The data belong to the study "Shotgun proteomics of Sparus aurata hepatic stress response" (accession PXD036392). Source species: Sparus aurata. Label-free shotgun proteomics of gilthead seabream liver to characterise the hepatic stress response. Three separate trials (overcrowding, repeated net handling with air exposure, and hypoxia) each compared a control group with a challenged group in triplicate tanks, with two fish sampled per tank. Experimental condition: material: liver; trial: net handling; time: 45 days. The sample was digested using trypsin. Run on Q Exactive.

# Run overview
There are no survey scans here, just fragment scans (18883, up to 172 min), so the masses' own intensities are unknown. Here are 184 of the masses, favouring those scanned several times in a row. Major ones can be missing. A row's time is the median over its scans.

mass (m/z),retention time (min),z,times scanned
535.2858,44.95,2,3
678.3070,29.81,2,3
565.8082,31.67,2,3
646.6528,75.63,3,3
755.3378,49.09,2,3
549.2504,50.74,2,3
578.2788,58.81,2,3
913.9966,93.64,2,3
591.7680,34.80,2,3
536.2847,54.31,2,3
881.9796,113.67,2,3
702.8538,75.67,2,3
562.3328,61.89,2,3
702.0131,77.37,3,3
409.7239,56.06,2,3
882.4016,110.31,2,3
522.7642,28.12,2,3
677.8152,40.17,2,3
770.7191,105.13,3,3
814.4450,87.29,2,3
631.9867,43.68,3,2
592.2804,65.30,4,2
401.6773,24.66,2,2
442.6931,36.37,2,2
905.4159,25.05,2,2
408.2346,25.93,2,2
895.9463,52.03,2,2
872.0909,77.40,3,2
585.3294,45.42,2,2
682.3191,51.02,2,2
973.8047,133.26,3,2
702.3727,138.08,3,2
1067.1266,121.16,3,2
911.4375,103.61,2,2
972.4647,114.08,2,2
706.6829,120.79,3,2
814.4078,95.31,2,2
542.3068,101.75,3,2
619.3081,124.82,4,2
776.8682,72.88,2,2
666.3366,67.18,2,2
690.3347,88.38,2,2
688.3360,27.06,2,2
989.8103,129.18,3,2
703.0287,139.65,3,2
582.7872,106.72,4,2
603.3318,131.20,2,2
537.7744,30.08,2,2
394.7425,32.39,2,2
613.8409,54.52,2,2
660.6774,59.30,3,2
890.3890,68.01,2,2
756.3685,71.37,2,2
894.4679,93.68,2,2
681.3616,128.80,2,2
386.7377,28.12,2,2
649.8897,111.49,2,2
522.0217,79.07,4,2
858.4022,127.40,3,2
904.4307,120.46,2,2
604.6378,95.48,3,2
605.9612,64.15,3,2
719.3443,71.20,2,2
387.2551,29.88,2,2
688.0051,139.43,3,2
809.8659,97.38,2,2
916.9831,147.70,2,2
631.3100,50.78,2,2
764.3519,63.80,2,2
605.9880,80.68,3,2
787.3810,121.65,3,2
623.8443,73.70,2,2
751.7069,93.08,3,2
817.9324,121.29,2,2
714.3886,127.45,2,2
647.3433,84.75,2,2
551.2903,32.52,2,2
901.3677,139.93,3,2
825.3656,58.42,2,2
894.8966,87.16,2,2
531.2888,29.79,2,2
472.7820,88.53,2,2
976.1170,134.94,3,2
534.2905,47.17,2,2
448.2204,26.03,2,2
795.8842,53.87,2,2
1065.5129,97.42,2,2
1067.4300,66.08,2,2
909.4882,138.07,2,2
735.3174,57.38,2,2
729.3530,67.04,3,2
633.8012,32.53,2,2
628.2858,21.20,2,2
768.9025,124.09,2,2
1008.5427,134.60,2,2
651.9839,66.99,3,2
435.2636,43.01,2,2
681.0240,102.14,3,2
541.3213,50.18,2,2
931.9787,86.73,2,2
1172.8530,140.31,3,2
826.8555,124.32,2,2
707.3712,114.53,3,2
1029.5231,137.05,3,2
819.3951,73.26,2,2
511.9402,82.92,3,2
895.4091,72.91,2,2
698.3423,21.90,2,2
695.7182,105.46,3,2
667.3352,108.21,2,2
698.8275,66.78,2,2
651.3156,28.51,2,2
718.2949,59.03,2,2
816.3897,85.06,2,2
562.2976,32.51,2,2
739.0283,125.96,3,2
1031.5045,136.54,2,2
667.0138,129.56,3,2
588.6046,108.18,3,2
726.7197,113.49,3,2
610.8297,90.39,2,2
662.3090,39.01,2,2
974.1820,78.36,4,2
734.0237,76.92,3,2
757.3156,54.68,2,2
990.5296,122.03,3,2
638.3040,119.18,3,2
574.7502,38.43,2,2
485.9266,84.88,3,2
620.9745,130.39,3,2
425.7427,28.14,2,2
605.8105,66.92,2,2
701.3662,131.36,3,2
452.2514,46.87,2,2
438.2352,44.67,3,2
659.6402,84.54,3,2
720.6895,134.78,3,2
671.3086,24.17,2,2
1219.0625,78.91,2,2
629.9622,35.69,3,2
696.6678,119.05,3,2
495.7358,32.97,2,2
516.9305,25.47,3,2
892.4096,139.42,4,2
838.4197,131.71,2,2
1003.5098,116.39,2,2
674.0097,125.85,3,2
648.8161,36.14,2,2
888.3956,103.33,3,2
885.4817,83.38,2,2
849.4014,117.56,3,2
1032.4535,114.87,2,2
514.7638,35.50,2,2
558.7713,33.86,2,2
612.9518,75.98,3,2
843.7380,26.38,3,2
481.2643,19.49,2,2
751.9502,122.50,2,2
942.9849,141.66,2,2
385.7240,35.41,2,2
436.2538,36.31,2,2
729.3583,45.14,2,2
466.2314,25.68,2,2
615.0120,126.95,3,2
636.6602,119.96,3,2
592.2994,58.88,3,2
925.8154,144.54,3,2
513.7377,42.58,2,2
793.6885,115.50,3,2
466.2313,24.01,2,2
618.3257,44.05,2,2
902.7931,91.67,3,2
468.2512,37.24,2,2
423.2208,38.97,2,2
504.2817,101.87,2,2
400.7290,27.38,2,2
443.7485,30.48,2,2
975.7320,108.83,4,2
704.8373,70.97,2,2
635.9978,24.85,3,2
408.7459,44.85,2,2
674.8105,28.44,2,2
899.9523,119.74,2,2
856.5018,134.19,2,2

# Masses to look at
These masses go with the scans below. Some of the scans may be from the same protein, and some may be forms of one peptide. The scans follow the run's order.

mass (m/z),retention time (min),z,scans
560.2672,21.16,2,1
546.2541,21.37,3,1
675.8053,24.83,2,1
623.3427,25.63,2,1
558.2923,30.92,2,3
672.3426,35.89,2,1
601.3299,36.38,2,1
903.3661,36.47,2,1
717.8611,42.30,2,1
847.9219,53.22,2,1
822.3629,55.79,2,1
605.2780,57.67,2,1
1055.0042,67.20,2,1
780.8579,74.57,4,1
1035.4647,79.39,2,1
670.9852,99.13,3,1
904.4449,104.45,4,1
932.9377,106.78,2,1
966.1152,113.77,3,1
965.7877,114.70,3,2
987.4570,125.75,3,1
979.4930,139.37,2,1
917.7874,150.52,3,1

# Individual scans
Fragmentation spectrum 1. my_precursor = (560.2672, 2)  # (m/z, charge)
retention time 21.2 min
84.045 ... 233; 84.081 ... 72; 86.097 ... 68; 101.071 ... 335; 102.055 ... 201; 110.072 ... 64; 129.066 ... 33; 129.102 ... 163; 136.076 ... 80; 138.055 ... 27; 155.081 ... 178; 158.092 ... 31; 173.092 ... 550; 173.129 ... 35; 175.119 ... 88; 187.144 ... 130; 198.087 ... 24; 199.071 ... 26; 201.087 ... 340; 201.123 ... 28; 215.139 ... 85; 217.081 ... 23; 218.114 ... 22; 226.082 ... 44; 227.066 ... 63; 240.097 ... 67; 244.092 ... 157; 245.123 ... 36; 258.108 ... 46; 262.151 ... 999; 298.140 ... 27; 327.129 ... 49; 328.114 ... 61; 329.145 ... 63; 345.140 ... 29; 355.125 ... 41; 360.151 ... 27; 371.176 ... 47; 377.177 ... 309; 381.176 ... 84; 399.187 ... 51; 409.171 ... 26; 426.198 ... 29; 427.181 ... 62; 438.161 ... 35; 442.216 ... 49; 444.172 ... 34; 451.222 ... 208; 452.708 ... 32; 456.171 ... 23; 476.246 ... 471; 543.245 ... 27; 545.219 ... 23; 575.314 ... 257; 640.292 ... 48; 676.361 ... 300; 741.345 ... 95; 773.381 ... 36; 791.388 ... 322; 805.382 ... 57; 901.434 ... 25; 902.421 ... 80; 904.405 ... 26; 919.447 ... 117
ID: AEQDTVVDSR
Confidence: 99%
Source protein: Thyroxine-binding globulin (LOC115581111, A0A671VW10)
Peak assignments:
84.045 ... 233 (imm(E-H2O)); 84.081 ... 72 (unknown); 86.097 ... 68 (unknown); 101.071 ... 335 (imm(Q)); 102.055 ... 201 (imm(E)); 110.072 ... 64 (unknown); 129.066 ... 33 (unknown); 129.102 ... 163 (unknown); 136.076 ... 80 (unknown); 138.055 ... 27 (unknown); 155.081 ... 178 (unknown); 158.092 ... 31 (y1-NH3); 173.092 ... 550 (a2); 173.129 ... 35 (int(TV-CO)); 175.119 ... 88 (y1); 187.144 ... 130 (unknown); 198.087 ... 24 (unknown); 199.071 ... 26 (int(DT-H2O)); 201.087 ... 340 (b2); 201.123 ... 28 (int(TV)); 215.139 ... 85 (unknown); 217.081 ... 23 (int(DT)); 218.114 ... 22 (unknown); 226.082 ... 44 (unknown); 227.066 ... 63 (unknown); 240.097 ... 67 (int(EQ-H2O)); 244.092 ... 157 (int(QD)); 245.123 ... 36 (y2-NH3); 258.108 ... 46 (int(EQ)); 262.151 ... 999 (y2); 298.140 ... 27 (unknown); 327.129 ... 49 (int(QDT-H2O)); 328.114 ... 61 (unknown); 329.145 ... 63 (b3); 345.140 ... 29 (int(QDT)); 355.125 ... 41 (unknown); 360.151 ... 27 (y3-NH3); 371.176 ... 47 (unknown); 377.177 ... 309 (y3); 381.176 ... 84 (unknown); 399.187 ... 51 (unknown); 409.171 ... 26 (unknown); 426.198 ... 29 (unknown); 427.181 ... 62 (unknown); 438.161 ... 35 (unknown); 442.216 ... 49 (unknown); 444.172 ... 34 (b4); 451.222 ... 208 (y8-H2O^2+); 452.708 ... 32 (unknown); 456.171 ... 23 (unknown); 476.246 ... 471 (y4); 543.245 ... 27 (unknown); 545.219 ... 23 (b5); 575.314 ... 257 (y5); 640.292 ... 48 (unknown); 676.361 ... 300 (y6); 741.345 ... 95 (unknown); 773.381 ... 36 (y7-H2O); 791.388 ... 322 (y7); 805.382 ... 57 (unknown); 901.434 ... 25 (y8-H2O); 902.421 ... 80 (y8-NH3); 904.405 ... 26 (unknown); 919.447 ... 117 (y8)

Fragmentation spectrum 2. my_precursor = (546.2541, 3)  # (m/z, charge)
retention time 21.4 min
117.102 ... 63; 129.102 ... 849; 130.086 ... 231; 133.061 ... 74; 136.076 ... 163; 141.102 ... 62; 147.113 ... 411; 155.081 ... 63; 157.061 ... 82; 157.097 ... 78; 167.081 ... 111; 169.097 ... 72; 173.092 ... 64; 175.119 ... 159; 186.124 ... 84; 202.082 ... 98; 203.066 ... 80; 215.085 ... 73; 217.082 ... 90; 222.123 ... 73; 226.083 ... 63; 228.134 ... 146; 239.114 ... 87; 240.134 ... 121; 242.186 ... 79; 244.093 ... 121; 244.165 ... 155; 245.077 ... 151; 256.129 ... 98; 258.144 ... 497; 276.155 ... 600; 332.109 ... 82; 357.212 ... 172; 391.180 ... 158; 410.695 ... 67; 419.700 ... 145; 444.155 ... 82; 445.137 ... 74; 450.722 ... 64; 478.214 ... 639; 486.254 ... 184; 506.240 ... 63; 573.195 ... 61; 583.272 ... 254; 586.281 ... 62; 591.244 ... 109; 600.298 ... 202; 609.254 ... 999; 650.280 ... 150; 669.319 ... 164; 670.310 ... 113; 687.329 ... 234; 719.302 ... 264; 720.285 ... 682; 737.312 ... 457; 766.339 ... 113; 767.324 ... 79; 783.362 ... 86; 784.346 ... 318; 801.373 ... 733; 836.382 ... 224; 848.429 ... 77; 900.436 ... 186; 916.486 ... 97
ID: KLDENSNVQMSDEK
Confidence: 99%
Source protein: Cytochrome P450 1A1 (cyp1a1, O42457)
Peak assignments:
117.102 ... 63 (unknown); 129.102 ... 849 (y1-H2O); 130.086 ... 231 (y1-NH3); 133.061 ... 74 (unknown); 136.076 ... 163 (unknown); 141.102 ... 62 (unknown); 147.113 ... 411 (y1); 155.081 ... 63 (unknown); 157.061 ... 82 (unknown); 157.097 ... 78 (unknown); 167.081 ... 111 (unknown); 169.097 ... 72 (unknown); 173.092 ... 64 (unknown); 175.119 ... 159 (unknown); 186.124 ... 84 (unknown); 202.082 ... 98 (int(NS)); 203.066 ... 80 (int(SD)); 215.085 ... 73 (unknown); 217.082 ... 90 (int(DE-CO)); 222.123 ... 73 (unknown); 226.083 ... 63 (int(EN-H2O)); 228.134 ... 146 (int(VQ)); 239.114 ... 87 (unknown); 240.134 ... 121 (unknown); 242.186 ... 79 (b2); 244.093 ... 121 (int(EN)); 244.165 ... 155 (unknown); 245.077 ... 151 (int(DE)); 256.129 ... 98 (unknown); 258.144 ... 497 (y2-H2O); 276.155 ... 600 (y2); 332.109 ... 82 (int(SDE)); 357.212 ... 172 (b3); 391.180 ... 158 (y3); 410.695 ... 67 (unknown); 419.700 ... 145 (unknown); 444.155 ... 82 (unknown); 445.137 ... 74 (unknown); 450.722 ... 64 (b8^2+); 478.214 ... 639 (y4); 486.254 ... 184 (b4); 506.240 ... 63 (b9-NH3^2+); 573.195 ... 61 (unknown); 583.272 ... 254 (b5-NH3); 586.281 ... 62 (unknown); 591.244 ... 109 (y5-H2O); 600.298 ... 202 (b5); 609.254 ... 999 (y5); 650.280 ... 150 (unknown); 669.319 ... 164 (b6-H2O); 670.310 ... 113 (b6-NH3); 687.329 ... 234 (b6); 719.302 ... 264 (y6-H2O); 720.285 ... 682 (y6-NH3); 737.312 ... 457 (y6); 766.339 ... 113 (unknown); 767.324 ... 79 (unknown); 783.362 ... 86 (b7-H2O); 784.346 ... 318 (b7-NH3); 801.373 ... 733 (b7); 836.382 ... 224 (y7); 848.429 ... 77 (unknown); 900.436 ... 186 (b8); 916.486 ... 97 (unknown)

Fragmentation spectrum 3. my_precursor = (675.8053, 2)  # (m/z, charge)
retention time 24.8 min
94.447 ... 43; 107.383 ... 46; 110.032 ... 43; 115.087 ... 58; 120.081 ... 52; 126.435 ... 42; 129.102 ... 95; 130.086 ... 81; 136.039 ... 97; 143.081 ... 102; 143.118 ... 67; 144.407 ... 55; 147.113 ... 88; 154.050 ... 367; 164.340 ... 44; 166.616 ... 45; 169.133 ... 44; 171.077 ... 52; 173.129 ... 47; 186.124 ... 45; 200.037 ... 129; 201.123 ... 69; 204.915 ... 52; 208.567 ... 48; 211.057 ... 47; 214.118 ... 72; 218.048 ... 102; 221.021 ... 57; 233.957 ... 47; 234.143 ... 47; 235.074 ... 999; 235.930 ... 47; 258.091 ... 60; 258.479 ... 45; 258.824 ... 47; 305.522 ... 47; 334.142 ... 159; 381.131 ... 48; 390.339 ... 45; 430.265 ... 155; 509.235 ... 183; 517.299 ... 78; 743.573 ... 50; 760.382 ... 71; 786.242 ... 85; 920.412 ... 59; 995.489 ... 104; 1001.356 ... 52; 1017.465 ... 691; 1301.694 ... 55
ID: SM[Oxidation]VPC[Carbamidomethyl]QDSPSVK
Confidence: 99%
Source protein: Leukotriene A(4) hydrolase (LTA4H, A0A671UFN3)
Peak assignments:
94.447 ... 43 (unknown); 107.383 ... 46 (unknown); 110.032 ... 43 (unknown); 115.087 ... 58 (unknown); 120.081 ... 52 (unknown); 126.435 ... 42 (unknown); 129.102 ... 95 (y1-H2O); 130.086 ... 81 (y1-NH3); 136.039 ... 97 (unknown); 143.081 ... 102 (unknown); 143.118 ... 67 (unknown); 144.407 ... 55 (unknown); 147.113 ... 88 (y1); 154.050 ... 367 (unknown); 164.340 ... 44 (unknown); 166.616 ... 45 (unknown); 169.133 ... 44 (unknown); 171.077 ... 52 (b2-CH4SO); 173.129 ... 47 (unknown); 186.124 ... 45 (unknown); 200.037 ... 129 (unknown); 201.123 ... 69 (unknown); 204.915 ... 52 (unknown); 208.567 ... 48 (unknown); 211.057 ... 47 (unknown); 214.118 ... 72 (unknown); 218.048 ... 102 (unknown); 221.021 ... 57 (unknown); 233.957 ... 47 (unknown); 234.143 ... 47 (unknown); 235.074 ... 999 (b2); 235.930 ... 47 (unknown); 258.091 ... 60 (int(PC[Carbamidomethyl])); 258.479 ... 45 (unknown); 258.824 ... 47 (unknown); 305.522 ... 47 (unknown); 334.142 ... 159 (b3); 381.131 ... 48 (unknown); 390.339 ... 45 (unknown); 430.265 ... 155 (y4); 509.235 ... 183 (y9^2+); 517.299 ... 78 (y5); 743.573 ... 50 (unknown); 760.382 ... 71 (y7); 786.242 ... 85 (unknown); 920.412 ... 59 (y8); 995.489 ... 104 (unknown); 1001.356 ... 52 (unknown); 1017.465 ... 691 (y9); 1301.694 ... 55 (unknown)

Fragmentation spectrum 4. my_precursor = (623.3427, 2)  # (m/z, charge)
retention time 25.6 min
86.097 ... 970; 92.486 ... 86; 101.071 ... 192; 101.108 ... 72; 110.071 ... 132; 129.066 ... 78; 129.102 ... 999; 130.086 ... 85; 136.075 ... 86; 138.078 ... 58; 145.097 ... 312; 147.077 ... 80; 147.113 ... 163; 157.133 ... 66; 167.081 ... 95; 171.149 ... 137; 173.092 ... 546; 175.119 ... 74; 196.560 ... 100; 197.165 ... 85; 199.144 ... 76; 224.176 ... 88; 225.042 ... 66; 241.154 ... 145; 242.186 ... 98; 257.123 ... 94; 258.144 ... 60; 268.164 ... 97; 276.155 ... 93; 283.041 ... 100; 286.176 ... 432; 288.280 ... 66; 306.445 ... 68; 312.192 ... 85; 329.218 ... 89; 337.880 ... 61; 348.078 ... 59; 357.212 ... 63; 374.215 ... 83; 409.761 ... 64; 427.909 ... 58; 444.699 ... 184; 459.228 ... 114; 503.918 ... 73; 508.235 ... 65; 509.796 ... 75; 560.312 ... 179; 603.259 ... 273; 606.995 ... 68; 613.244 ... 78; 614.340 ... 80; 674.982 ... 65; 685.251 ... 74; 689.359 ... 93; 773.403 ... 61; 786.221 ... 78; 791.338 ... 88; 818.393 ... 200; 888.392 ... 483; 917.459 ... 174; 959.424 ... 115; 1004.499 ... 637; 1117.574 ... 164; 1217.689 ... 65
ID: KLSVEESVAQR
Confidence: 99%
Source protein: Epiplakin 1 (EPPK1, A0A671YTV5)
Peak assignments:
86.097 ... 970 (imm(L/I)); 92.486 ... 86 (unknown); 101.071 ... 192 (imm(Q)); 101.108 ... 72 (a1); 110.071 ... 132 (unknown); 129.066 ... 78 (unknown); 129.102 ... 999 (unknown); 130.086 ... 85 (unknown); 136.075 ... 86 (unknown); 138.078 ... 58 (unknown); 145.097 ... 312 (unknown); 147.077 ... 80 (unknown); 147.113 ... 163 (unknown); 157.133 ... 66 (unknown); 167.081 ... 95 (unknown); 171.149 ... 137 (unknown); 173.092 ... 546 (unknown); 175.119 ... 74 (y1); 196.560 ... 100 (unknown); 197.165 ... 85 (unknown); 199.144 ... 76 (unknown); 224.176 ... 88 (b2-H2O); 225.042 ... 66 (unknown); 241.154 ... 145 (unknown); 242.186 ... 98 (b2); 257.123 ... 94 (unknown); 258.144 ... 60 (int(SVA)); 268.164 ... 97 (unknown); 276.155 ... 93 (unknown); 283.041 ... 100 (unknown); 286.176 ... 432 (unknown); 288.280 ... 66 (unknown); 306.445 ... 68 (unknown); 312.192 ... 85 (b3-NH3); 329.218 ... 89 (b3); 337.880 ... 61 (unknown); 348.078 ... 59 (unknown); 357.212 ... 63 (unknown); 374.215 ... 83 (y3); 409.761 ... 64 (unknown); 427.909 ... 58 (unknown); 444.699 ... 184 (unknown); 459.228 ... 114 (unknown); 503.918 ... 73 (unknown); 508.235 ... 65 (unknown); 509.796 ... 75 (unknown); 560.312 ... 179 (y5); 603.259 ... 273 (unknown); 606.995 ... 68 (unknown); 613.244 ... 78 (unknown); 614.340 ... 80 (precursor-H2O^2+); 674.982 ... 65 (unknown); 685.251 ... 74 (unknown); 689.359 ... 93 (y6); 773.403 ... 61 (b7); 786.221 ... 78 (unknown); 791.338 ... 88 (unknown); 818.393 ... 200 (y7); 888.392 ... 483 (unknown); 917.459 ... 174 (y8); 959.424 ... 115 (unknown); 1004.499 ... 637 (y9); 1117.574 ... 164 (y10); 1217.689 ... 65 (unknown)
Looks chimeric with: TAIAPSTPDDEK (2+), giving y1 147.113 | b2 173.092 | y2 276.155 | b3 286.176 | b4 357.212 | y5 603.259 | y7 791.338 | y8 888.392 | y9 959.424

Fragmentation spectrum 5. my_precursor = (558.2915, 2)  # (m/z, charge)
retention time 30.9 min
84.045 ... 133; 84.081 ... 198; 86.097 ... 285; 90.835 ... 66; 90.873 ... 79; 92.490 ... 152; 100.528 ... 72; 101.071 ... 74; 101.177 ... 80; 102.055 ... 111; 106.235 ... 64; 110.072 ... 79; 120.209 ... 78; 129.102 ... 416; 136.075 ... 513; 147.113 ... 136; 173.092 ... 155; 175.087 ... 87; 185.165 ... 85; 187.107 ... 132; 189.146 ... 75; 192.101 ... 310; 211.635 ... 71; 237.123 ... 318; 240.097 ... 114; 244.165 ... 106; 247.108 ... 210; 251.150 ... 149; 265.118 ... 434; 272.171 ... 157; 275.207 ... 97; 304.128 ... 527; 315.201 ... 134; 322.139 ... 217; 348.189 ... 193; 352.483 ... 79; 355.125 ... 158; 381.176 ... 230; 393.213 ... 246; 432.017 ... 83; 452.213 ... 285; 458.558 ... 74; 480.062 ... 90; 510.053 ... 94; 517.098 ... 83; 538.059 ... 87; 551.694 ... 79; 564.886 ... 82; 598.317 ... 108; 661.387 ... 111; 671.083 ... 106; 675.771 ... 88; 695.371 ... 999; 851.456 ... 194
ID: YTGVPPADAPK
Confidence: 99%
Source protein: UDP-glucuronosyltransferase (UGT1A1, A0A671XNX3)
Peak assignments:
84.045 ... 133 (unknown); 84.081 ... 198 (imm(K-NH3)); 86.097 ... 285 (unknown); 90.835 ... 66 (unknown); 90.873 ... 79 (unknown); 92.490 ... 152 (unknown); 100.528 ... 72 (unknown); 101.071 ... 74 (unknown); 101.177 ... 80 (unknown); 102.055 ... 111 (unknown); 106.235 ... 64 (unknown); 110.072 ... 79 (unknown); 120.209 ... 78 (unknown); 129.102 ... 416 (y1-H2O); 136.075 ... 513 (imm(Y)); 147.113 ... 136 (y1); 173.092 ... 155 (unknown); 175.087 ... 87 (unknown); 185.165 ... 85 (unknown); 187.107 ... 132 (unknown); 189.146 ... 75 (unknown); 192.101 ... 310 (unknown); 211.635 ... 71 (unknown); 237.123 ... 318 (a2); 240.097 ... 114 (unknown); 244.165 ... 106 (y2); 247.108 ... 210 (b2-H2O); 251.150 ... 149 (unknown); 265.118 ... 434 (b2); 272.171 ... 157 (unknown); 275.207 ... 97 (unknown); 304.128 ... 527 (b3-H2O); 315.201 ... 134 (y3); 322.139 ... 217 (b3); 348.189 ... 193 (y7^2+); 352.483 ... 79 (unknown); 355.125 ... 158 (unknown); 381.176 ... 230 (int(PPAD)); 393.213 ... 246 (unknown); 432.017 ... 83 (unknown); 452.213 ... 285 (int(PPADA)); 458.558 ... 74 (unknown); 480.062 ... 90 (unknown); 510.053 ... 94 (unknown); 517.098 ... 83 (unknown); 538.059 ... 87 (unknown); 551.694 ... 79 (unknown); 564.886 ... 82 (unknown); 598.317 ... 108 (y6); 661.387 ... 111 (unknown); 671.083 ... 106 (unknown); 675.771 ... 88 (unknown); 695.371 ... 999 (y7); 851.456 ... 194 (y9)

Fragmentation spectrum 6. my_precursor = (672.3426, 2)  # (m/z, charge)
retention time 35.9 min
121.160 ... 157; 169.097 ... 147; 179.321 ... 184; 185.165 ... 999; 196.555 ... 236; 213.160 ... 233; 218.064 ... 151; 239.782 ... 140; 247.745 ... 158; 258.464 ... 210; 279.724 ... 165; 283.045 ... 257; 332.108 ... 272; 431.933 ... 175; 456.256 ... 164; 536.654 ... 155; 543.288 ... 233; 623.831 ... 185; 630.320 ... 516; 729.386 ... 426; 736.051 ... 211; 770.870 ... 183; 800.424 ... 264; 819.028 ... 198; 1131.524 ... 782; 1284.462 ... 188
ID: VITDDAVSSPSPR
Confidence: 99%
Source protein: NHERF family PDZ scaffold protein 4b (nherf4b, A0A671U7C5)
Peak assignments:
121.160 ... 157 (unknown); 169.097 ... 147 (unknown); 179.321 ... 184 (unknown); 185.165 ... 999 (a2); 196.555 ... 236 (unknown); 213.160 ... 233 (b2); 218.064 ... 151 (unknown); 239.782 ... 140 (unknown); 247.745 ... 158 (unknown); 258.464 ... 210 (unknown); 279.724 ... 165 (unknown); 283.045 ... 257 (unknown); 332.108 ... 272 (int(TDD)); 431.933 ... 175 (unknown); 456.256 ... 164 (y4); 536.654 ... 155 (unknown); 543.288 ... 233 (y5); 623.831 ... 185 (unknown); 630.320 ... 516 (y6); 729.386 ... 426 (y7); 736.051 ... 211 (unknown); 770.870 ... 183 (unknown); 800.424 ... 264 (y8); 819.028 ... 198 (unknown); 1131.524 ... 782 (y11); 1284.462 ... 188 (unknown)

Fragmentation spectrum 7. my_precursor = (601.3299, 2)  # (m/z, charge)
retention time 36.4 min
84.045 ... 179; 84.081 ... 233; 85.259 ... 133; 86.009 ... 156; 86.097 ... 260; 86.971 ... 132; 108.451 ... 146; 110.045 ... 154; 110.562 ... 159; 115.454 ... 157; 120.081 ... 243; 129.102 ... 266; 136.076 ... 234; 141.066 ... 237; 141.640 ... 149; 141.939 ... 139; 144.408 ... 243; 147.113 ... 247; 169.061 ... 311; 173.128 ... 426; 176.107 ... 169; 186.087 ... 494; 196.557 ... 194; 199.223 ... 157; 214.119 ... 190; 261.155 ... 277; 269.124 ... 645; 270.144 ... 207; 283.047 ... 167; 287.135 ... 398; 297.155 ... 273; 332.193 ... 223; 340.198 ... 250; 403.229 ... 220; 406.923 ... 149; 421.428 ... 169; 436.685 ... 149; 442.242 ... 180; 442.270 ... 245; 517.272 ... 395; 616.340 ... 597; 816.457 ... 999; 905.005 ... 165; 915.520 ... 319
ID: ANTVSLVNAANK
Confidence: 99%
Source protein: a variant or close relative of Thyroxine-binding globulin (LOC115581111, A0A671VW10)
Peak assignments:
84.045 ... 179 (unknown); 84.081 ... 233 (imm(K-NH3)); 85.259 ... 133 (unknown); 86.009 ... 156 (unknown); 86.097 ... 260 (imm(L/I)); 86.971 ... 132 (unknown); 108.451 ... 146 (unknown); 110.045 ... 154 (unknown); 110.562 ... 159 (unknown); 115.454 ... 157 (unknown); 120.081 ... 243 (unknown); 129.102 ... 266 (y1-H2O); 136.076 ... 234 (unknown); 141.066 ... 237 (unknown); 141.640 ... 149 (unknown); 141.939 ... 139 (unknown); 144.408 ... 243 (unknown); 147.113 ... 247 (y1); 169.061 ... 311 (b2-NH3); 173.128 ... 426 (unknown); 176.107 ... 169 (unknown); 186.087 ... 494 (b2); 196.557 ... 194 (unknown); 199.223 ... 157 (unknown); 214.119 ... 190 (int(VN)); 261.155 ... 277 (y2); 269.124 ... 645 (b3-H2O); 270.144 ... 207 (unknown); 283.047 ... 167 (unknown); 287.135 ... 398 (b3); 297.155 ... 273 (unknown); 332.193 ... 223 (y3); 340.198 ... 250 (unknown); 403.229 ... 220 (y4); 406.923 ... 149 (unknown); 421.428 ... 169 (unknown); 436.685 ... 149 (unknown); 442.242 ... 180 (unknown); 442.270 ... 245 (unknown); 517.272 ... 395 (y5); 616.340 ... 597 (y6); 816.457 ... 999 (y8); 905.005 ... 165 (unknown); 915.520 ... 319 (y9)

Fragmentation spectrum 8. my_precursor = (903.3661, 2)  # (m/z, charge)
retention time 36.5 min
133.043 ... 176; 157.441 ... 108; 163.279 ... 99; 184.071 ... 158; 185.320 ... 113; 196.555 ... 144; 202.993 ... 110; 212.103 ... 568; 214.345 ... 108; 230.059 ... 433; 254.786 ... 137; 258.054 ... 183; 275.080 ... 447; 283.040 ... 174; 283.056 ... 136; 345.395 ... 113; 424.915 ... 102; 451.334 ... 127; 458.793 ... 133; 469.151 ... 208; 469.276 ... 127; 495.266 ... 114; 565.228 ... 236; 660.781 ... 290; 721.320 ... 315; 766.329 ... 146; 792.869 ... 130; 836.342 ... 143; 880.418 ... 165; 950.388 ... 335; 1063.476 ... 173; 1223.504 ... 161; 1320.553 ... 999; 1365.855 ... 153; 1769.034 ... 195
ID: C[Carbamidomethyl]NPNPC[Carbamidomethyl]LNN[Deamidated]GVC[Carbamidomethyl]EEK
Confidence: 98%
Source protein: trypsin (LOC115596837, A0A671WY39)
Peak assignments:
133.043 ... 176 (a1); 157.441 ... 108 (unknown); 163.279 ... 99 (unknown); 184.071 ... 158 (unknown); 185.320 ... 113 (unknown); 196.555 ... 144 (unknown); 202.993 ... 110 (unknown); 212.103 ... 568 (int(NP)); 214.345 ... 108 (unknown); 230.059 ... 433 (unknown); 254.786 ... 137 (unknown); 258.054 ... 183 (b2-NH3); 275.080 ... 447 (b2); 283.040 ... 174 (unknown); 283.056 ... 136 (unknown); 345.395 ... 113 (unknown); 424.915 ... 102 (unknown); 451.334 ... 127 (unknown); 458.793 ... 133 (unknown); 469.151 ... 208 (b4-NH3); 469.276 ... 127 (unknown); 495.266 ... 114 (unknown); 565.228 ... 236 (y4); 660.781 ... 290 (y11^2+); 721.320 ... 315 (y6); 766.329 ... 146 (y13^2+); 792.869 ... 130 (unknown); 836.342 ... 143 (y7); 880.418 ... 165 (unknown); 950.388 ... 335 (y8); 1063.476 ... 173 (y9); 1223.504 ... 161 (y10); 1320.553 ... 999 (y11); 1365.855 ... 153 (unknown); 1769.034 ... 195 (unknown)

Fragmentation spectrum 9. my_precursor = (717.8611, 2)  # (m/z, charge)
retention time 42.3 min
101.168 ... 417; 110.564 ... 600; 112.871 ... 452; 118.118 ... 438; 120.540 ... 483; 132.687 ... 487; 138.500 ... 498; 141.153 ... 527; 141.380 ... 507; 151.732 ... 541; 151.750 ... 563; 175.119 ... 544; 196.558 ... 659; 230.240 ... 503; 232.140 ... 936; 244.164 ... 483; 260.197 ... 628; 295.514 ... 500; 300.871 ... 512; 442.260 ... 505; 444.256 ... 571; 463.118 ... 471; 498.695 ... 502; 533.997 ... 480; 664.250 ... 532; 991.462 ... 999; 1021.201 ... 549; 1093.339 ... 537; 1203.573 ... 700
ID: LSSRPAFMPSEGR
Confidence: 90%
Source protein: Actinin alpha 4 (ACTN4, A0A671WKF9)
Peak assignments:
101.168 ... 417 (unknown); 110.564 ... 600 (unknown); 112.871 ... 452 (unknown); 118.118 ... 438 (unknown); 120.540 ... 483 (unknown); 132.687 ... 487 (unknown); 138.500 ... 498 (unknown); 141.153 ... 527 (unknown); 141.380 ... 507 (unknown); 151.732 ... 541 (unknown); 151.750 ... 563 (unknown); 175.119 ... 544 (y1); 196.558 ... 659 (unknown); 230.240 ... 503 (unknown); 232.140 ... 936 (y2); 244.164 ... 483 (unknown); 260.197 ... 628 (unknown); 295.514 ... 500 (unknown); 300.871 ... 512 (unknown); 442.260 ... 505 (unknown); 444.256 ... 571 (b4); 463.118 ... 471 (unknown); 498.695 ... 502 (unknown); 533.997 ... 480 (unknown); 664.250 ... 532 (unknown); 991.462 ... 999 (y9); 1021.201 ... 549 (unknown); 1093.339 ... 537 (unknown); 1203.573 ... 700 (b11)

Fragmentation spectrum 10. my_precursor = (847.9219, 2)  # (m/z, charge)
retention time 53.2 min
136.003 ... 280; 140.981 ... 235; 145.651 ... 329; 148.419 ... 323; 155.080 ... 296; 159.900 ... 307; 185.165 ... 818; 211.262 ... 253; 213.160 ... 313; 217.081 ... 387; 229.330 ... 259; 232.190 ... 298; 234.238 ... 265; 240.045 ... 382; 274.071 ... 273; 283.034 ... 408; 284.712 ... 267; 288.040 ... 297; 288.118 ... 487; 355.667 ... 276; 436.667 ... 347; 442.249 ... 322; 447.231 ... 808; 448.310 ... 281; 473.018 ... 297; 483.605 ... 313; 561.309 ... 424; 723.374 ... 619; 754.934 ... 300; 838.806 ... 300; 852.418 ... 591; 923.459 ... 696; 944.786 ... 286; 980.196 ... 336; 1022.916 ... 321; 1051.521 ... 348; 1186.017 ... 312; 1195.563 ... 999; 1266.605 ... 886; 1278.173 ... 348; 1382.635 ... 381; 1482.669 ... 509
ID: LVSEAGSQAEYLGTNR
Confidence: 99%
Source protein: Cytochrome c oxidase subunit 7A2-like, mitochondrial (LOC115596200, A0A671XYV0)
Peak assignments:
136.003 ... 280 (unknown); 140.981 ... 235 (unknown); 145.651 ... 329 (unknown); 148.419 ... 323 (unknown); 155.080 ... 296 (unknown); 159.900 ... 307 (unknown); 185.165 ... 818 (a2); 211.262 ... 253 (unknown); 213.160 ... 313 (b2); 217.081 ... 387 (unknown); 229.330 ... 259 (unknown); 232.190 ... 298 (unknown); 234.238 ... 265 (unknown); 240.045 ... 382 (unknown); 274.071 ... 273 (unknown); 283.034 ... 408 (unknown); 284.712 ... 267 (unknown); 288.040 ... 297 (unknown); 288.118 ... 487 (int(SEA)); 355.667 ... 276 (unknown); 436.667 ... 347 (unknown); 442.249 ... 322 (unknown); 447.231 ... 808 (y4); 448.310 ... 281 (unknown); 473.018 ... 297 (unknown); 483.605 ... 313 (unknown); 561.309 ... 424 (unknown); 723.374 ... 619 (y6); 754.934 ... 300 (unknown); 838.806 ... 300 (unknown); 852.418 ... 591 (y7); 923.459 ... 696 (y8); 944.786 ... 286 (unknown); 980.196 ... 336 (unknown); 1022.916 ... 321 (unknown); 1051.521 ... 348 (y9); 1186.017 ... 312 (unknown); 1195.563 ... 999 (y11); 1266.605 ... 886 (y12); 1278.173 ... 348 (unknown); 1382.635 ... 381 (unknown); 1482.669 ... 509 (y14)

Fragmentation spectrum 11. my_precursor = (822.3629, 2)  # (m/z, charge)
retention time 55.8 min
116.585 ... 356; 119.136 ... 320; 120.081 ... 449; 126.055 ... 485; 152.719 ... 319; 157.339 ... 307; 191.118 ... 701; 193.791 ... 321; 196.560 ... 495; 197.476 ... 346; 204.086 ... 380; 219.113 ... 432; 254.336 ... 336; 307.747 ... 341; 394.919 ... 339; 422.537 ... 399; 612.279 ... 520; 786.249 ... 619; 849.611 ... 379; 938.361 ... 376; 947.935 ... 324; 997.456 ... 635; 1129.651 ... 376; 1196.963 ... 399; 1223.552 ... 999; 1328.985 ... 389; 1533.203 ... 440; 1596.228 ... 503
ID: AFSDPETDENVTYR
Confidence: 60%
Source protein: Plectin b (LOC115567390, A0A671WSJ2), if the peptide is right
Peak assignments:
116.585 ... 356 (unknown); 119.136 ... 320 (unknown); 120.081 ... 449 (imm(F)); 126.055 ... 485 (unknown); 152.719 ... 319 (unknown); 157.339 ... 307 (unknown); 191.118 ... 701 (a2); 193.791 ... 321 (unknown); 196.560 ... 495 (unknown); 197.476 ... 346 (unknown); 204.086 ... 380 (unknown); 219.113 ... 432 (b2); 254.336 ... 336 (unknown); 307.747 ... 341 (unknown); 394.919 ... 339 (unknown); 422.537 ... 399 (unknown); 612.279 ... 520 (y10^2+); 786.249 ... 619 (unknown); 849.611 ... 379 (unknown); 938.361 ... 376 (unknown); 947.935 ... 324 (unknown); 997.456 ... 635 (y8); 1129.651 ... 376 (unknown); 1196.963 ... 399 (unknown); 1223.552 ... 999 (y10); 1328.985 ... 389 (unknown); 1533.203 ... 440 (unknown); 1596.228 ... 503 (unknown)

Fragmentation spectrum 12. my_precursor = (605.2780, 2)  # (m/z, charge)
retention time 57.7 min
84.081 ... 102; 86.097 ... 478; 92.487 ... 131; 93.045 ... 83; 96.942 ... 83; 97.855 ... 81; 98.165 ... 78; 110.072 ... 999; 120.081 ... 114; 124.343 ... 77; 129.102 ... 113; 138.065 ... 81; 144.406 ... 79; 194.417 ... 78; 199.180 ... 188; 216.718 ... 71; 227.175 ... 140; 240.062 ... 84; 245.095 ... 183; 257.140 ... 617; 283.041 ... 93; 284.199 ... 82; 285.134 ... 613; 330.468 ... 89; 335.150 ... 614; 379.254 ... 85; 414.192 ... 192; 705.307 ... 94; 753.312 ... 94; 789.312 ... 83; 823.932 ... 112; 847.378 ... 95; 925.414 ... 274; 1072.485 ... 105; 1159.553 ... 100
ID: HFFNITDC[Carbamidomethyl]R
Confidence: 90%
Source protein: Sidoreflexin (SFXN2, A0A671XAI1)
Peak assignments:
84.081 ... 102 (unknown); 86.097 ... 478 (imm(L/I)); 92.487 ... 131 (unknown); 93.045 ... 83 (unknown); 96.942 ... 83 (unknown); 97.855 ... 81 (unknown); 98.165 ... 78 (unknown); 110.072 ... 999 (imm(H)); 120.081 ... 114 (imm(F)); 124.343 ... 77 (unknown); 129.102 ... 113 (unknown); 138.065 ... 81 (unknown); 144.406 ... 79 (unknown); 194.417 ... 78 (unknown); 199.180 ... 188 (unknown); 216.718 ... 71 (unknown); 227.175 ... 140 (unknown); 240.062 ... 84 (unknown); 245.095 ... 183 (unknown); 257.140 ... 617 (a2); 283.041 ... 93 (unknown); 284.199 ... 82 (unknown); 285.134 ... 613 (b2); 330.468 ... 89 (unknown); 335.150 ... 614 (y2); 379.254 ... 85 (unknown); 414.192 ... 192 (b3-H2O); 705.307 ... 94 (unknown); 753.312 ... 94 (unknown); 789.312 ... 83 (unknown); 823.932 ... 112 (unknown); 847.378 ... 95 (unknown); 925.414 ... 274 (y7); 1072.485 ... 105 (y8); 1159.553 ... 100 (unknown)

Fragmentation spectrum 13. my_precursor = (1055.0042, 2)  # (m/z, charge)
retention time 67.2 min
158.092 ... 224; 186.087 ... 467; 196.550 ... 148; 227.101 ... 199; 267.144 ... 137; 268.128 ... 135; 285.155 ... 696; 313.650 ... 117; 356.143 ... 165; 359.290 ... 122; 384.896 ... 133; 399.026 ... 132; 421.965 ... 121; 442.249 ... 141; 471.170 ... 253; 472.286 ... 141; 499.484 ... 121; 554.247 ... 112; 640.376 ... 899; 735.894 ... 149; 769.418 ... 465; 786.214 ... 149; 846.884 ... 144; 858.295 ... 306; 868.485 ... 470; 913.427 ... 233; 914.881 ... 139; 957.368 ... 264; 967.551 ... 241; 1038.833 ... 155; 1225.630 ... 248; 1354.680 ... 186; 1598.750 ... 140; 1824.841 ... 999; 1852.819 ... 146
ID: NAVPEEDEEEVVEPAPVTR
Confidence: 99%
Source protein: Bile salt export pump (ABCB11, A0A671Y7U9)
Peak assignments:
158.092 ... 224 (a2); 186.087 ... 467 (b2); 196.550 ... 148 (unknown); 227.101 ... 199 (int(PE)); 267.144 ... 137 (b3-H2O); 268.128 ... 135 (b3-NH3); 285.155 ... 696 (b3); 313.650 ... 117 (unknown); 356.143 ... 165 (int(PEE)); 359.290 ... 122 (unknown); 384.896 ... 133 (unknown); 399.026 ... 132 (unknown); 421.965 ... 121 (unknown); 442.249 ... 141 (unknown); 471.170 ... 253 (int(PEED)); 472.286 ... 141 (y4); 499.484 ... 121 (unknown); 554.247 ... 112 (unknown); 640.376 ... 899 (y6); 735.894 ... 149 (unknown); 769.418 ... 465 (y7); 786.214 ... 149 (unknown); 846.884 ... 144 (unknown); 858.295 ... 306 (unknown); 868.485 ... 470 (y8); 913.427 ... 233 (unknown); 914.881 ... 139 (unknown); 957.368 ... 264 (unknown); 967.551 ... 241 (y9); 1038.833 ... 155 (unknown); 1225.630 ... 248 (y11); 1354.680 ... 186 (y12); 1598.750 ... 140 (y14); 1824.841 ... 999 (y16); 1852.819 ... 146 (unknown)

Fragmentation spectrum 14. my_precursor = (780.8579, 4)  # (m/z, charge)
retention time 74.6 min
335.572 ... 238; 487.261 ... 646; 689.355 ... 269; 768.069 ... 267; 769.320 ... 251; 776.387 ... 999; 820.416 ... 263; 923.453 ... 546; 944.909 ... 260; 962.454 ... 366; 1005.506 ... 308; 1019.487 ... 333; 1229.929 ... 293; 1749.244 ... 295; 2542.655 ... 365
ID: VAIHDSAHMPQDYSTTPGGTMFSTTPGGTR
Confidence: 60%
Source protein: Eukaryotic translation initiation factor 4E binding protein 1 (LOC115592884, A0A671XAN8), if the peptide is right
Peak assignments:
335.572 ... 238 (unknown); 487.261 ... 646 (y5); 689.355 ... 269 (y7); 768.069 ... 267 (unknown); 769.320 ... 251 (unknown); 776.387 ... 999 (y8); 820.416 ... 263 (unknown); 923.453 ... 546 (y9); 944.909 ... 260 (unknown); 962.454 ... 366 (b9); 1005.506 ... 308 (unknown); 1019.487 ... 333 (unknown); 1229.929 ... 293 (unknown); 1749.244 ... 295 (unknown); 2542.655 ... 365 (unknown)

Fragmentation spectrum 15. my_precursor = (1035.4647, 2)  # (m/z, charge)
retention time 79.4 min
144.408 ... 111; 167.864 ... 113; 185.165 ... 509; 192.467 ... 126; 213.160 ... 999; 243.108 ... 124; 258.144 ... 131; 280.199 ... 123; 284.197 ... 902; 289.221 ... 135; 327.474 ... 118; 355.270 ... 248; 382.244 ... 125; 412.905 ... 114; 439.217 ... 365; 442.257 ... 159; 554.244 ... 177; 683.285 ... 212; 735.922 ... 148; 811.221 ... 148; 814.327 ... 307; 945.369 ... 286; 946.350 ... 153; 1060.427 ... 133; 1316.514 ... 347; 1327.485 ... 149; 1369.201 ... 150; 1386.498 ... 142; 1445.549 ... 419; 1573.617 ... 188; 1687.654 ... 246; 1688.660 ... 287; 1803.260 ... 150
ID: VLAVNQENEQMMEDYEK
Confidence: 99%
Source protein: Actinin alpha 4 (ACTN4, A0A671WKF9)
Peak assignments:
144.408 ... 111 (unknown); 167.864 ... 113 (unknown); 185.165 ... 509 (a2); 192.467 ... 126 (unknown); 213.160 ... 999 (b2); 243.108 ... 124 (int(NQ)); 258.144 ... 131 (y2-H2O); 280.199 ... 123 (unknown); 284.197 ... 902 (b3); 289.221 ... 135 (unknown); 327.474 ... 118 (unknown); 355.270 ... 248 (unknown); 382.244 ... 125 (unknown); 412.905 ... 114 (unknown); 439.217 ... 365 (y3); 442.257 ... 159 (unknown); 554.244 ... 177 (y4); 683.285 ... 212 (y5); 735.922 ... 148 (unknown); 811.221 ... 148 (unknown); 814.327 ... 307 (y6); 945.369 ... 286 (y7); 946.350 ... 153 (unknown); 1060.427 ... 133 (unknown); 1316.514 ... 347 (y10); 1327.485 ... 149 (unknown); 1369.201 ... 150 (unknown); 1386.498 ... 142 (unknown); 1445.549 ... 419 (y11); 1573.617 ... 188 (y12); 1687.654 ... 246 (y13); 1688.660 ... 287 (y13 isotope); 1803.260 ... 150 (unknown)

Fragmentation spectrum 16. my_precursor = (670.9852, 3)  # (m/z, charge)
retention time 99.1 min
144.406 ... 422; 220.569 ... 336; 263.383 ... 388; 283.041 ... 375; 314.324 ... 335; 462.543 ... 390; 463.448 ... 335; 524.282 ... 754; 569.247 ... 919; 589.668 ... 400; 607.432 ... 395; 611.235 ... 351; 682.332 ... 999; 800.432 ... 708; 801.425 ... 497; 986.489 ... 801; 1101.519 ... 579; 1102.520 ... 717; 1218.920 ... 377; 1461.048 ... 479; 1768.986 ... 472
ID: IHGTC[Carbamidomethyl]IPMDGEYLTFTR
Confidence: 90%
Source protein: Aldehyde dehydrogenase 1 family, member A2 (ALDH1A2, A0A671YRC6)
Peak assignments:
144.406 ... 422 (unknown); 220.569 ... 336 (unknown); 263.383 ... 388 (unknown); 283.041 ... 375 (unknown); 314.324 ... 335 (unknown); 462.543 ... 390 (unknown); 463.448 ... 335 (unknown); 524.282 ... 754 (y4); 569.247 ... 919 (b5); 589.668 ... 400 (unknown); 607.432 ... 395 (unknown); 611.235 ... 351 (unknown); 682.332 ... 999 (b6); 800.432 ... 708 (y6); 801.425 ... 497 (unknown); 986.489 ... 801 (y8); 1101.519 ... 579 (y9); 1102.520 ... 717 (y9 isotope); 1218.920 ... 377 (unknown); 1461.048 ... 479 (unknown); 1768.986 ... 472 (unknown)

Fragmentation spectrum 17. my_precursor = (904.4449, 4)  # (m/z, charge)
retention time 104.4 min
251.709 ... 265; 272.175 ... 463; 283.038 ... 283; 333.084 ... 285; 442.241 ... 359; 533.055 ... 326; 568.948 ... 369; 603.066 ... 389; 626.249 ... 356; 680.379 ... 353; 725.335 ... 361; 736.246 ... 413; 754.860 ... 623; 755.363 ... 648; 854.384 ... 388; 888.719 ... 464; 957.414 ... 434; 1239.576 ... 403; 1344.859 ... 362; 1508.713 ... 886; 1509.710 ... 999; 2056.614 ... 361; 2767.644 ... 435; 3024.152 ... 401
ID: not identified

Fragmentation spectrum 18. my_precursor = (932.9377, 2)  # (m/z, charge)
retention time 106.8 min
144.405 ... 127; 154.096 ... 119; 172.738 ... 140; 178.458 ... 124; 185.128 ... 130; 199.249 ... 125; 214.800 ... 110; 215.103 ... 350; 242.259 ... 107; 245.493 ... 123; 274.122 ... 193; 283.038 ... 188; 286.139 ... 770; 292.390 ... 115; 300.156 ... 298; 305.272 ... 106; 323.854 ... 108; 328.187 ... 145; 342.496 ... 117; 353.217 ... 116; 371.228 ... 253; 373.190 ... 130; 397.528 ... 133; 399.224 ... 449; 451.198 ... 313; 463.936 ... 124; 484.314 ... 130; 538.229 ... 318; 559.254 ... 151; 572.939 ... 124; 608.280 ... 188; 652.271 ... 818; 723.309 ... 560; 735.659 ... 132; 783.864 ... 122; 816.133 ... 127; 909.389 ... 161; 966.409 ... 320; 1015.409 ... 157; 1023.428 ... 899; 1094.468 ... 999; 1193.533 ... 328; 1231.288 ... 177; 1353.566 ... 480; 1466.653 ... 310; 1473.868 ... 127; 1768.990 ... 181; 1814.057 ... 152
ID: VDAILC[Carbamidomethyl]VAGGWAGGSC[Carbamidomethyl]GSK
Confidence: 99%
Source protein: Dihydropteridine reductase (QDPR, A0A671W1N9)
Peak assignments:
144.405 ... 127 (unknown); 154.096 ... 119 (unknown); 172.738 ... 140 (unknown); 178.458 ... 124 (unknown); 185.128 ... 130 (int(AI)); 199.249 ... 125 (unknown); 214.800 ... 110 (unknown); 215.103 ... 350 (b2); 242.259 ... 107 (unknown); 245.493 ... 123 (unknown); 274.122 ... 193 (int(LC[Carbamidomethyl])); 283.038 ... 188 (unknown); 286.139 ... 770 (b3); 292.390 ... 115 (unknown); 300.156 ... 298 (int(DAI)); 305.272 ... 106 (unknown); 323.854 ... 108 (unknown); 328.187 ... 145 (unknown); 342.496 ... 117 (unknown); 353.217 ... 116 (unknown); 371.228 ... 253 (a4); 373.190 ... 130 (int(LC[Carbamidomethyl]V)); 397.528 ... 133 (unknown); 399.224 ... 449 (b4); 451.198 ... 313 (y4); 463.936 ... 124 (unknown); 484.314 ... 130 (unknown); 538.229 ... 318 (y5); 559.254 ... 151 (unknown); 572.939 ... 124 (unknown); 608.280 ... 188 (unknown); 652.271 ... 818 (y7); 723.309 ... 560 (y8); 735.659 ... 132 (unknown); 783.864 ... 122 (unknown); 816.133 ... 127 (unknown); 909.389 ... 161 (y9); 966.409 ... 320 (y10); 1015.409 ... 157 (unknown); 1023.428 ... 899 (y11); 1094.468 ... 999 (y12); 1193.533 ... 328 (y13); 1231.288 ... 177 (unknown); 1353.566 ... 480 (y14); 1466.653 ... 310 (y15); 1473.868 ... 127 (unknown); 1768.990 ... 181 (unknown); 1814.057 ... 152 (unknown)

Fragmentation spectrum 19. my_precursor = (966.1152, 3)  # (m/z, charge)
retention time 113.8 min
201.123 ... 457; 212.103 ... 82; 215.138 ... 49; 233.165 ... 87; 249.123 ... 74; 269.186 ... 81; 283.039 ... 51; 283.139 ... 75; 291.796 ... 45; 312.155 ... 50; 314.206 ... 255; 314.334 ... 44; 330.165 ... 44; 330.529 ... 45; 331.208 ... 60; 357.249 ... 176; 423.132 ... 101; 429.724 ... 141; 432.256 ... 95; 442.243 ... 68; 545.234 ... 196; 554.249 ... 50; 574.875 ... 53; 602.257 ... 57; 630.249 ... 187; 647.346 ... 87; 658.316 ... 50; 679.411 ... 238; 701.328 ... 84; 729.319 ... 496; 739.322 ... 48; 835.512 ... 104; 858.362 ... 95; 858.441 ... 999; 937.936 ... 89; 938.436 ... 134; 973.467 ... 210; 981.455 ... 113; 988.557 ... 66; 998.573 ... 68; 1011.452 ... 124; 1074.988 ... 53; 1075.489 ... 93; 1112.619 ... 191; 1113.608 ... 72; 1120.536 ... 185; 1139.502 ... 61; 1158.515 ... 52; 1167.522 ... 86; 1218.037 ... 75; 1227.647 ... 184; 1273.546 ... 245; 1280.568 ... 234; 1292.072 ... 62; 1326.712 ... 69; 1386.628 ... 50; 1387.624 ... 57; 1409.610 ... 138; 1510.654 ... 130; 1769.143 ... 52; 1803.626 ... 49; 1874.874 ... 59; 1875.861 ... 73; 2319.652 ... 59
ID: none found

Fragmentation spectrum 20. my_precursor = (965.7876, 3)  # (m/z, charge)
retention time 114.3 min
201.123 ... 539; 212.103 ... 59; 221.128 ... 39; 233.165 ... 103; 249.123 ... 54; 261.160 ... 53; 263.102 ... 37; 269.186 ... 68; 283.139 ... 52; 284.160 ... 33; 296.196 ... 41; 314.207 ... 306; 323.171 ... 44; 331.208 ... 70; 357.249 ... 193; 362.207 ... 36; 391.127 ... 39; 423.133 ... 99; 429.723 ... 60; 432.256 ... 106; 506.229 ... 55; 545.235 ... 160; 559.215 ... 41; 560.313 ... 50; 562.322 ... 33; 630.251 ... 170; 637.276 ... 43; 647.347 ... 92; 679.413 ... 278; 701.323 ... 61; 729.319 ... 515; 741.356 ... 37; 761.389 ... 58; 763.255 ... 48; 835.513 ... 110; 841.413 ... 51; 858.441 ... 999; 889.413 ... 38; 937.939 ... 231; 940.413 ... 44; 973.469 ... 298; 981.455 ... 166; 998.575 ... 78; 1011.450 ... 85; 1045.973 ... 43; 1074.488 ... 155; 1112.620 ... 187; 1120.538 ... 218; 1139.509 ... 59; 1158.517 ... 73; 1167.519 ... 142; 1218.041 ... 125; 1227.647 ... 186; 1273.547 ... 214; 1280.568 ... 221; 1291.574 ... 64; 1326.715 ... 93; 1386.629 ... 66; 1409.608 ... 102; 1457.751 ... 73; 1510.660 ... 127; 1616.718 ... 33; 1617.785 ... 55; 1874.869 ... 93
ID: SLLFTGEGESPC[Carbamidomethyl]C[Carbamidomethyl]MVDNYRPPQPLK
Confidence: 99%
Source protein: Carbonic anhydrase (cahz, A0A671VMP8)
Peak assignments:
201.123 ... 539 (b2); 212.103 ... 59 (unknown); 221.128 ... 39 (int(FT-CO)); 233.165 ... 103 (int(LF-CO)); 249.123 ... 54 (int(FT)); 261.160 ... 53 (int(LF)); 263.102 ... 37 (unknown); 269.186 ... 68 (unknown); 283.139 ... 52 (unknown); 284.160 ... 33 (unknown); 296.196 ... 41 (b3-H2O); 314.207 ... 306 (b3); 323.171 ... 44 (int(PPQ)); 331.208 ... 70 (unknown); 357.249 ... 193 (y3); 362.207 ... 36 (int(LFT)); 391.127 ... 39 (unknown); 423.133 ... 99 (unknown); 429.723 ... 60 (unknown); 432.256 ... 106 (unknown); 506.229 ... 55 (unknown); 545.235 ... 160 (unknown); 559.215 ... 41 (unknown); 560.313 ... 50 (unknown); 562.322 ... 33 (b5); 630.251 ... 170 (unknown); 637.276 ... 43 (unknown); 647.347 ... 92 (unknown); 679.413 ... 278 (y6); 701.323 ... 61 (unknown); 729.319 ... 515 (unknown); 741.356 ... 37 (unknown); 761.389 ... 58 (unknown); 763.255 ... 48 (int(PC[Carbamidomethyl]C[Carbamidomethyl]MVD)); 835.513 ... 110 (y7); 841.413 ... 51 (unknown); 858.441 ... 999 (unknown); 889.413 ... 38 (y14^2+); 937.939 ... 231 (y15^2+); 940.413 ... 44 (unknown); 973.469 ... 298 (unknown); 981.455 ... 166 (y16^2+); 998.575 ... 78 (y8); 1011.450 ... 85 (unknown); 1045.973 ... 43 (y17^2+); 1074.488 ... 155 (y18^2+); 1112.620 ... 187 (y9); 1120.538 ... 218 (unknown); 1139.509 ... 59 (unknown); 1158.517 ... 73 (y20-H2O^2+); 1167.519 ... 142 (y20^2+); 1218.041 ... 125 (y21^2+); 1227.647 ... 186 (y10); 1273.547 ... 214 (unknown); 1280.568 ... 221 (unknown); 1291.574 ... 64 (y22^2+); 1326.715 ... 93 (y11); 1386.629 ... 66 (unknown); 1409.608 ... 102 (unknown); 1457.751 ... 73 (y12); 1510.660 ... 127 (unknown); 1616.718 ... 33 (unknown); 1617.785 ... 55 (y13); 1874.869 ... 93 (y15)

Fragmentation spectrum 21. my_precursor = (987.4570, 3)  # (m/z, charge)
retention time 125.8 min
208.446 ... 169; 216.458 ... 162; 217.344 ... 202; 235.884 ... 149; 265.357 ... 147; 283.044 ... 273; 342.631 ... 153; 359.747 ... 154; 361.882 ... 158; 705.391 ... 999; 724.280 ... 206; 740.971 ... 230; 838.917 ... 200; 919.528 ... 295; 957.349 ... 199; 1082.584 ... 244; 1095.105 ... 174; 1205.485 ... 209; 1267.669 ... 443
ID: FAVEDHDSTSDNEFVGQYTLPFNSLK
Confidence: 60%
Source protein: Phosphoinositide phospholipase C (PLCD1, A0A671YCM3), if the peptide is right
Peak assignments:
208.446 ... 169 (unknown); 216.458 ... 162 (unknown); 217.344 ... 202 (unknown); 235.884 ... 149 (unknown); 265.357 ... 147 (unknown); 283.044 ... 273 (unknown); 342.631 ... 153 (unknown); 359.747 ... 154 (unknown); 361.882 ... 158 (unknown); 705.391 ... 999 (y6); 724.280 ... 206 (b13^2+); 740.971 ... 230 (unknown); 838.917 ... 200 (unknown); 919.528 ... 295 (y8); 957.349 ... 199 (unknown); 1082.584 ... 244 (y9); 1095.105 ... 174 (unknown); 1205.485 ... 209 (unknown); 1267.669 ... 443 (y11)

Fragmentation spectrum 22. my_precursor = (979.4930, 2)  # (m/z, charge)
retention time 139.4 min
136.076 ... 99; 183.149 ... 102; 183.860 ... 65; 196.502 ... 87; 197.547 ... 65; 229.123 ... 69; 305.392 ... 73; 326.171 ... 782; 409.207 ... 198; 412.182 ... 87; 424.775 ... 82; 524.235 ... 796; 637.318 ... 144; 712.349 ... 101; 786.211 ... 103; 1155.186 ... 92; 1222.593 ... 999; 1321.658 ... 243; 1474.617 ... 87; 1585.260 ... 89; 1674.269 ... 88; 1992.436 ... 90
ID: [Gln->pyro-Glu]-QSPIDIVPNEAVYDSSLK
Confidence: 90%
Source protein: Carbonic anhydrase (cahz, A0A671VMP8)
Peak assignments:
136.076 ... 99 (imm(Y)); 183.149 ... 102 (unknown); 183.860 ... 65 (unknown); 196.502 ... 87 (unknown); 197.547 ... 65 (unknown); 229.123 ... 69 (unknown); 305.392 ... 73 (unknown); 326.171 ... 782 (int(PID)); 409.207 ... 198 (b4); 412.182 ... 87 (int(PNEA)); 424.775 ... 82 (unknown); 524.235 ... 796 (b5); 637.318 ... 144 (b6); 712.349 ... 101 (y6); 786.211 ... 103 (unknown); 1155.186 ... 92 (unknown); 1222.593 ... 999 (y11); 1321.658 ... 243 (y12); 1474.617 ... 87 (unknown); 1585.260 ... 89 (unknown); 1674.269 ... 88 (unknown); 1992.436 ... 90 (unknown)

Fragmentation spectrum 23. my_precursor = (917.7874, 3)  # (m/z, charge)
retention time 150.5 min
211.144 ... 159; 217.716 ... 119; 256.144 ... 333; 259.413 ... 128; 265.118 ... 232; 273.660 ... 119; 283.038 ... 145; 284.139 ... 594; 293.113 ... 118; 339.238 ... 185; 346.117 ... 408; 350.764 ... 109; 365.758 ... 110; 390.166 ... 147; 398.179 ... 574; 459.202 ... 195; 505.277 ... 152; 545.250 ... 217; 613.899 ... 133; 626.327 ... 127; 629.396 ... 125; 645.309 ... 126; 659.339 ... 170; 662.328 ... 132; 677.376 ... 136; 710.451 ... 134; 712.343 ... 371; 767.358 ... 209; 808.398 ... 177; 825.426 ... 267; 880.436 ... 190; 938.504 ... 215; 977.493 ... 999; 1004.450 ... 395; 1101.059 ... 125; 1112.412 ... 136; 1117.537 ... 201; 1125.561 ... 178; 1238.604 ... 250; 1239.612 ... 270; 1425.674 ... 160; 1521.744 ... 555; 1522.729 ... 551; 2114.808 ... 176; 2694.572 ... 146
ID: YEPIGVC[Carbamidomethyl]GQIIPWNFPLMMTAWK
Confidence: 99%
Source protein: Aldehyde dehydrogenase 1 family, member A2 (ALDH1A2, A0A671YRC6)
Peak assignments:
211.144 ... 159 (unknown); 217.716 ... 119 (unknown); 256.144 ... 333 (unknown); 259.413 ... 128 (unknown); 265.118 ... 232 (a2); 273.660 ... 119 (unknown); 283.038 ... 145 (unknown); 284.139 ... 594 (unknown); 293.113 ... 118 (b2); 339.238 ... 185 (unknown); 346.117 ... 408 (int(C[Carbamidomethyl]GQ)); 350.764 ... 109 (unknown); 365.758 ... 110 (unknown); 390.166 ... 147 (b3); 398.179 ... 574 (int(PWN)); 459.202 ... 195 (int(C[Carbamidomethyl]GQI)); 505.277 ... 152 (y4); 545.250 ... 217 (int(PWNF)); 613.899 ... 133 (unknown); 626.327 ... 127 (unknown); 629.396 ... 125 (unknown); 645.309 ... 126 (int(PLMMTA)); 659.339 ... 170 (b6); 662.328 ... 132 (unknown); 677.376 ... 136 (unknown); 710.451 ... 134 (unknown); 712.343 ... 371 (unknown); 767.358 ... 209 (y6); 808.398 ... 177 (unknown); 825.426 ... 267 (unknown); 880.436 ... 190 (y7); 938.504 ... 215 (unknown); 977.493 ... 999 (y8); 1004.450 ... 395 (b9); 1101.059 ... 125 (unknown); 1112.412 ... 136 (unknown); 1117.537 ... 201 (b10); 1125.561 ... 178 (unknown); 1238.604 ... 250 (y10); 1239.612 ... 270 (y10 isotope); 1425.674 ... 160 (unknown); 1521.744 ... 555 (y12); 1522.729 ... 551 (unknown); 2114.808 ... 176 (unknown); 2694.572 ... 146 (unknown)

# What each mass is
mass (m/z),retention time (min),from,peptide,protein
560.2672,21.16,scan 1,AEQDTVVDSR,Thyroxine-binding globulin (A0A671VW10)
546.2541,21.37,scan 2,KLDENSNVQMSDEK,cyp1a1
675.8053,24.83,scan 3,SM[Oxidation]VPC[Carbamidomethyl]QDSPSVK,LTA4H
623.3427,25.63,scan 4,KLSVEESVAQR,EPPK1
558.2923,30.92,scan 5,YTGVPPADAPK,UGT1A1
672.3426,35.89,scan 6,VITDDAVSSPSPR,nherf4b
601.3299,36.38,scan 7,ANTVSLVNAANK,a variant or close relative of Thyroxine-binding globulin (A0A671VW10)
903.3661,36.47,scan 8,C[Carbamidomethyl]NPNPC[Carbamidomethyl]LNN[Deamidated]GVC[Carbamidomethyl]EEK,trypsin (A0A671WY39)
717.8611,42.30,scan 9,LSSRPAFMPSEGR,ACTN4
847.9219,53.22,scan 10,LVSEAGSQAEYLGTNR,"Cytochrome c oxidase subunit 7A2-like, mitochondrial (A0A671XYV0)"
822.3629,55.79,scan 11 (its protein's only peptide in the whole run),AFSDPETDENVTYR (uncertain),"Plectin b (A0A671WSJ2), if the peptide is right (rests on one peptide)"
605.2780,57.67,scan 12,HFFNITDC[Carbamidomethyl]R,SFXN2
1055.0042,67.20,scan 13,NAVPEEDEEEVVEPAPVTR,ABCB11
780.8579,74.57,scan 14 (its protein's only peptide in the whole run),VAIHDSAHMPQDYSTTPGGTMFSTTPGGTR (uncertain),"Eukaryotic translation initiation factor 4E binding protein 1 (A0A671XAN8), if the peptide is right (rests on one peptide)"
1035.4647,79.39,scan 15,VLAVNQENEQMMEDYEK,ACTN4
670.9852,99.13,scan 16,IHGTC[Carbamidomethyl]IPMDGEYLTFTR,ALDH1A2
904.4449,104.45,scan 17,not assigned,-
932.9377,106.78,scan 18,VDAILC[Carbamidomethyl]VAGGWAGGSC[Carbamidomethyl]GSK,QDPR
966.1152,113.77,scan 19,not assigned,-
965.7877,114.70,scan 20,SLLFTGEGESPC[Carbamidomethyl]C[Carbamidomethyl]MVDNYRPPQPLK,cahz
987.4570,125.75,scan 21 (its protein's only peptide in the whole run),FAVEDHDSTSDNEFVGQYTLPFNSLK (uncertain),"PLCD1, if the peptide is right (rests on one peptide)"
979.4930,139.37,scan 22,[Gln->pyro-Glu]-QSPIDIVPNEAVYDSSLK,cahz
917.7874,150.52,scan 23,YEPIGVC[Carbamidomethyl]GQIIPWNFPLMMTAWK,ALDH1A2

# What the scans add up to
- Scans 1 and 7: 2 peptides of Thyroxine-binding globulin (LOC115581111, A0A671VW10) or of its close relatives.
- Scans 9 and 15: 2 peptides of Actinin alpha 4 (ACTN4, A0A671WKF9). These scans cover residues 252-268 and 334-346 of its 814 residues.
- Scans 16 and 23: 2 peptides of Aldehyde dehydrogenase 1 family, member A2 (ALDH1A2, A0A671YRC6). These scans cover residues 157-196 of its 534 residues.
- Scans 20 and 22: 2 peptides of Carbonic anhydrase (cahz, A0A671VMP8). These scans cover residues 28-45 and 227-251 of its 273 residues.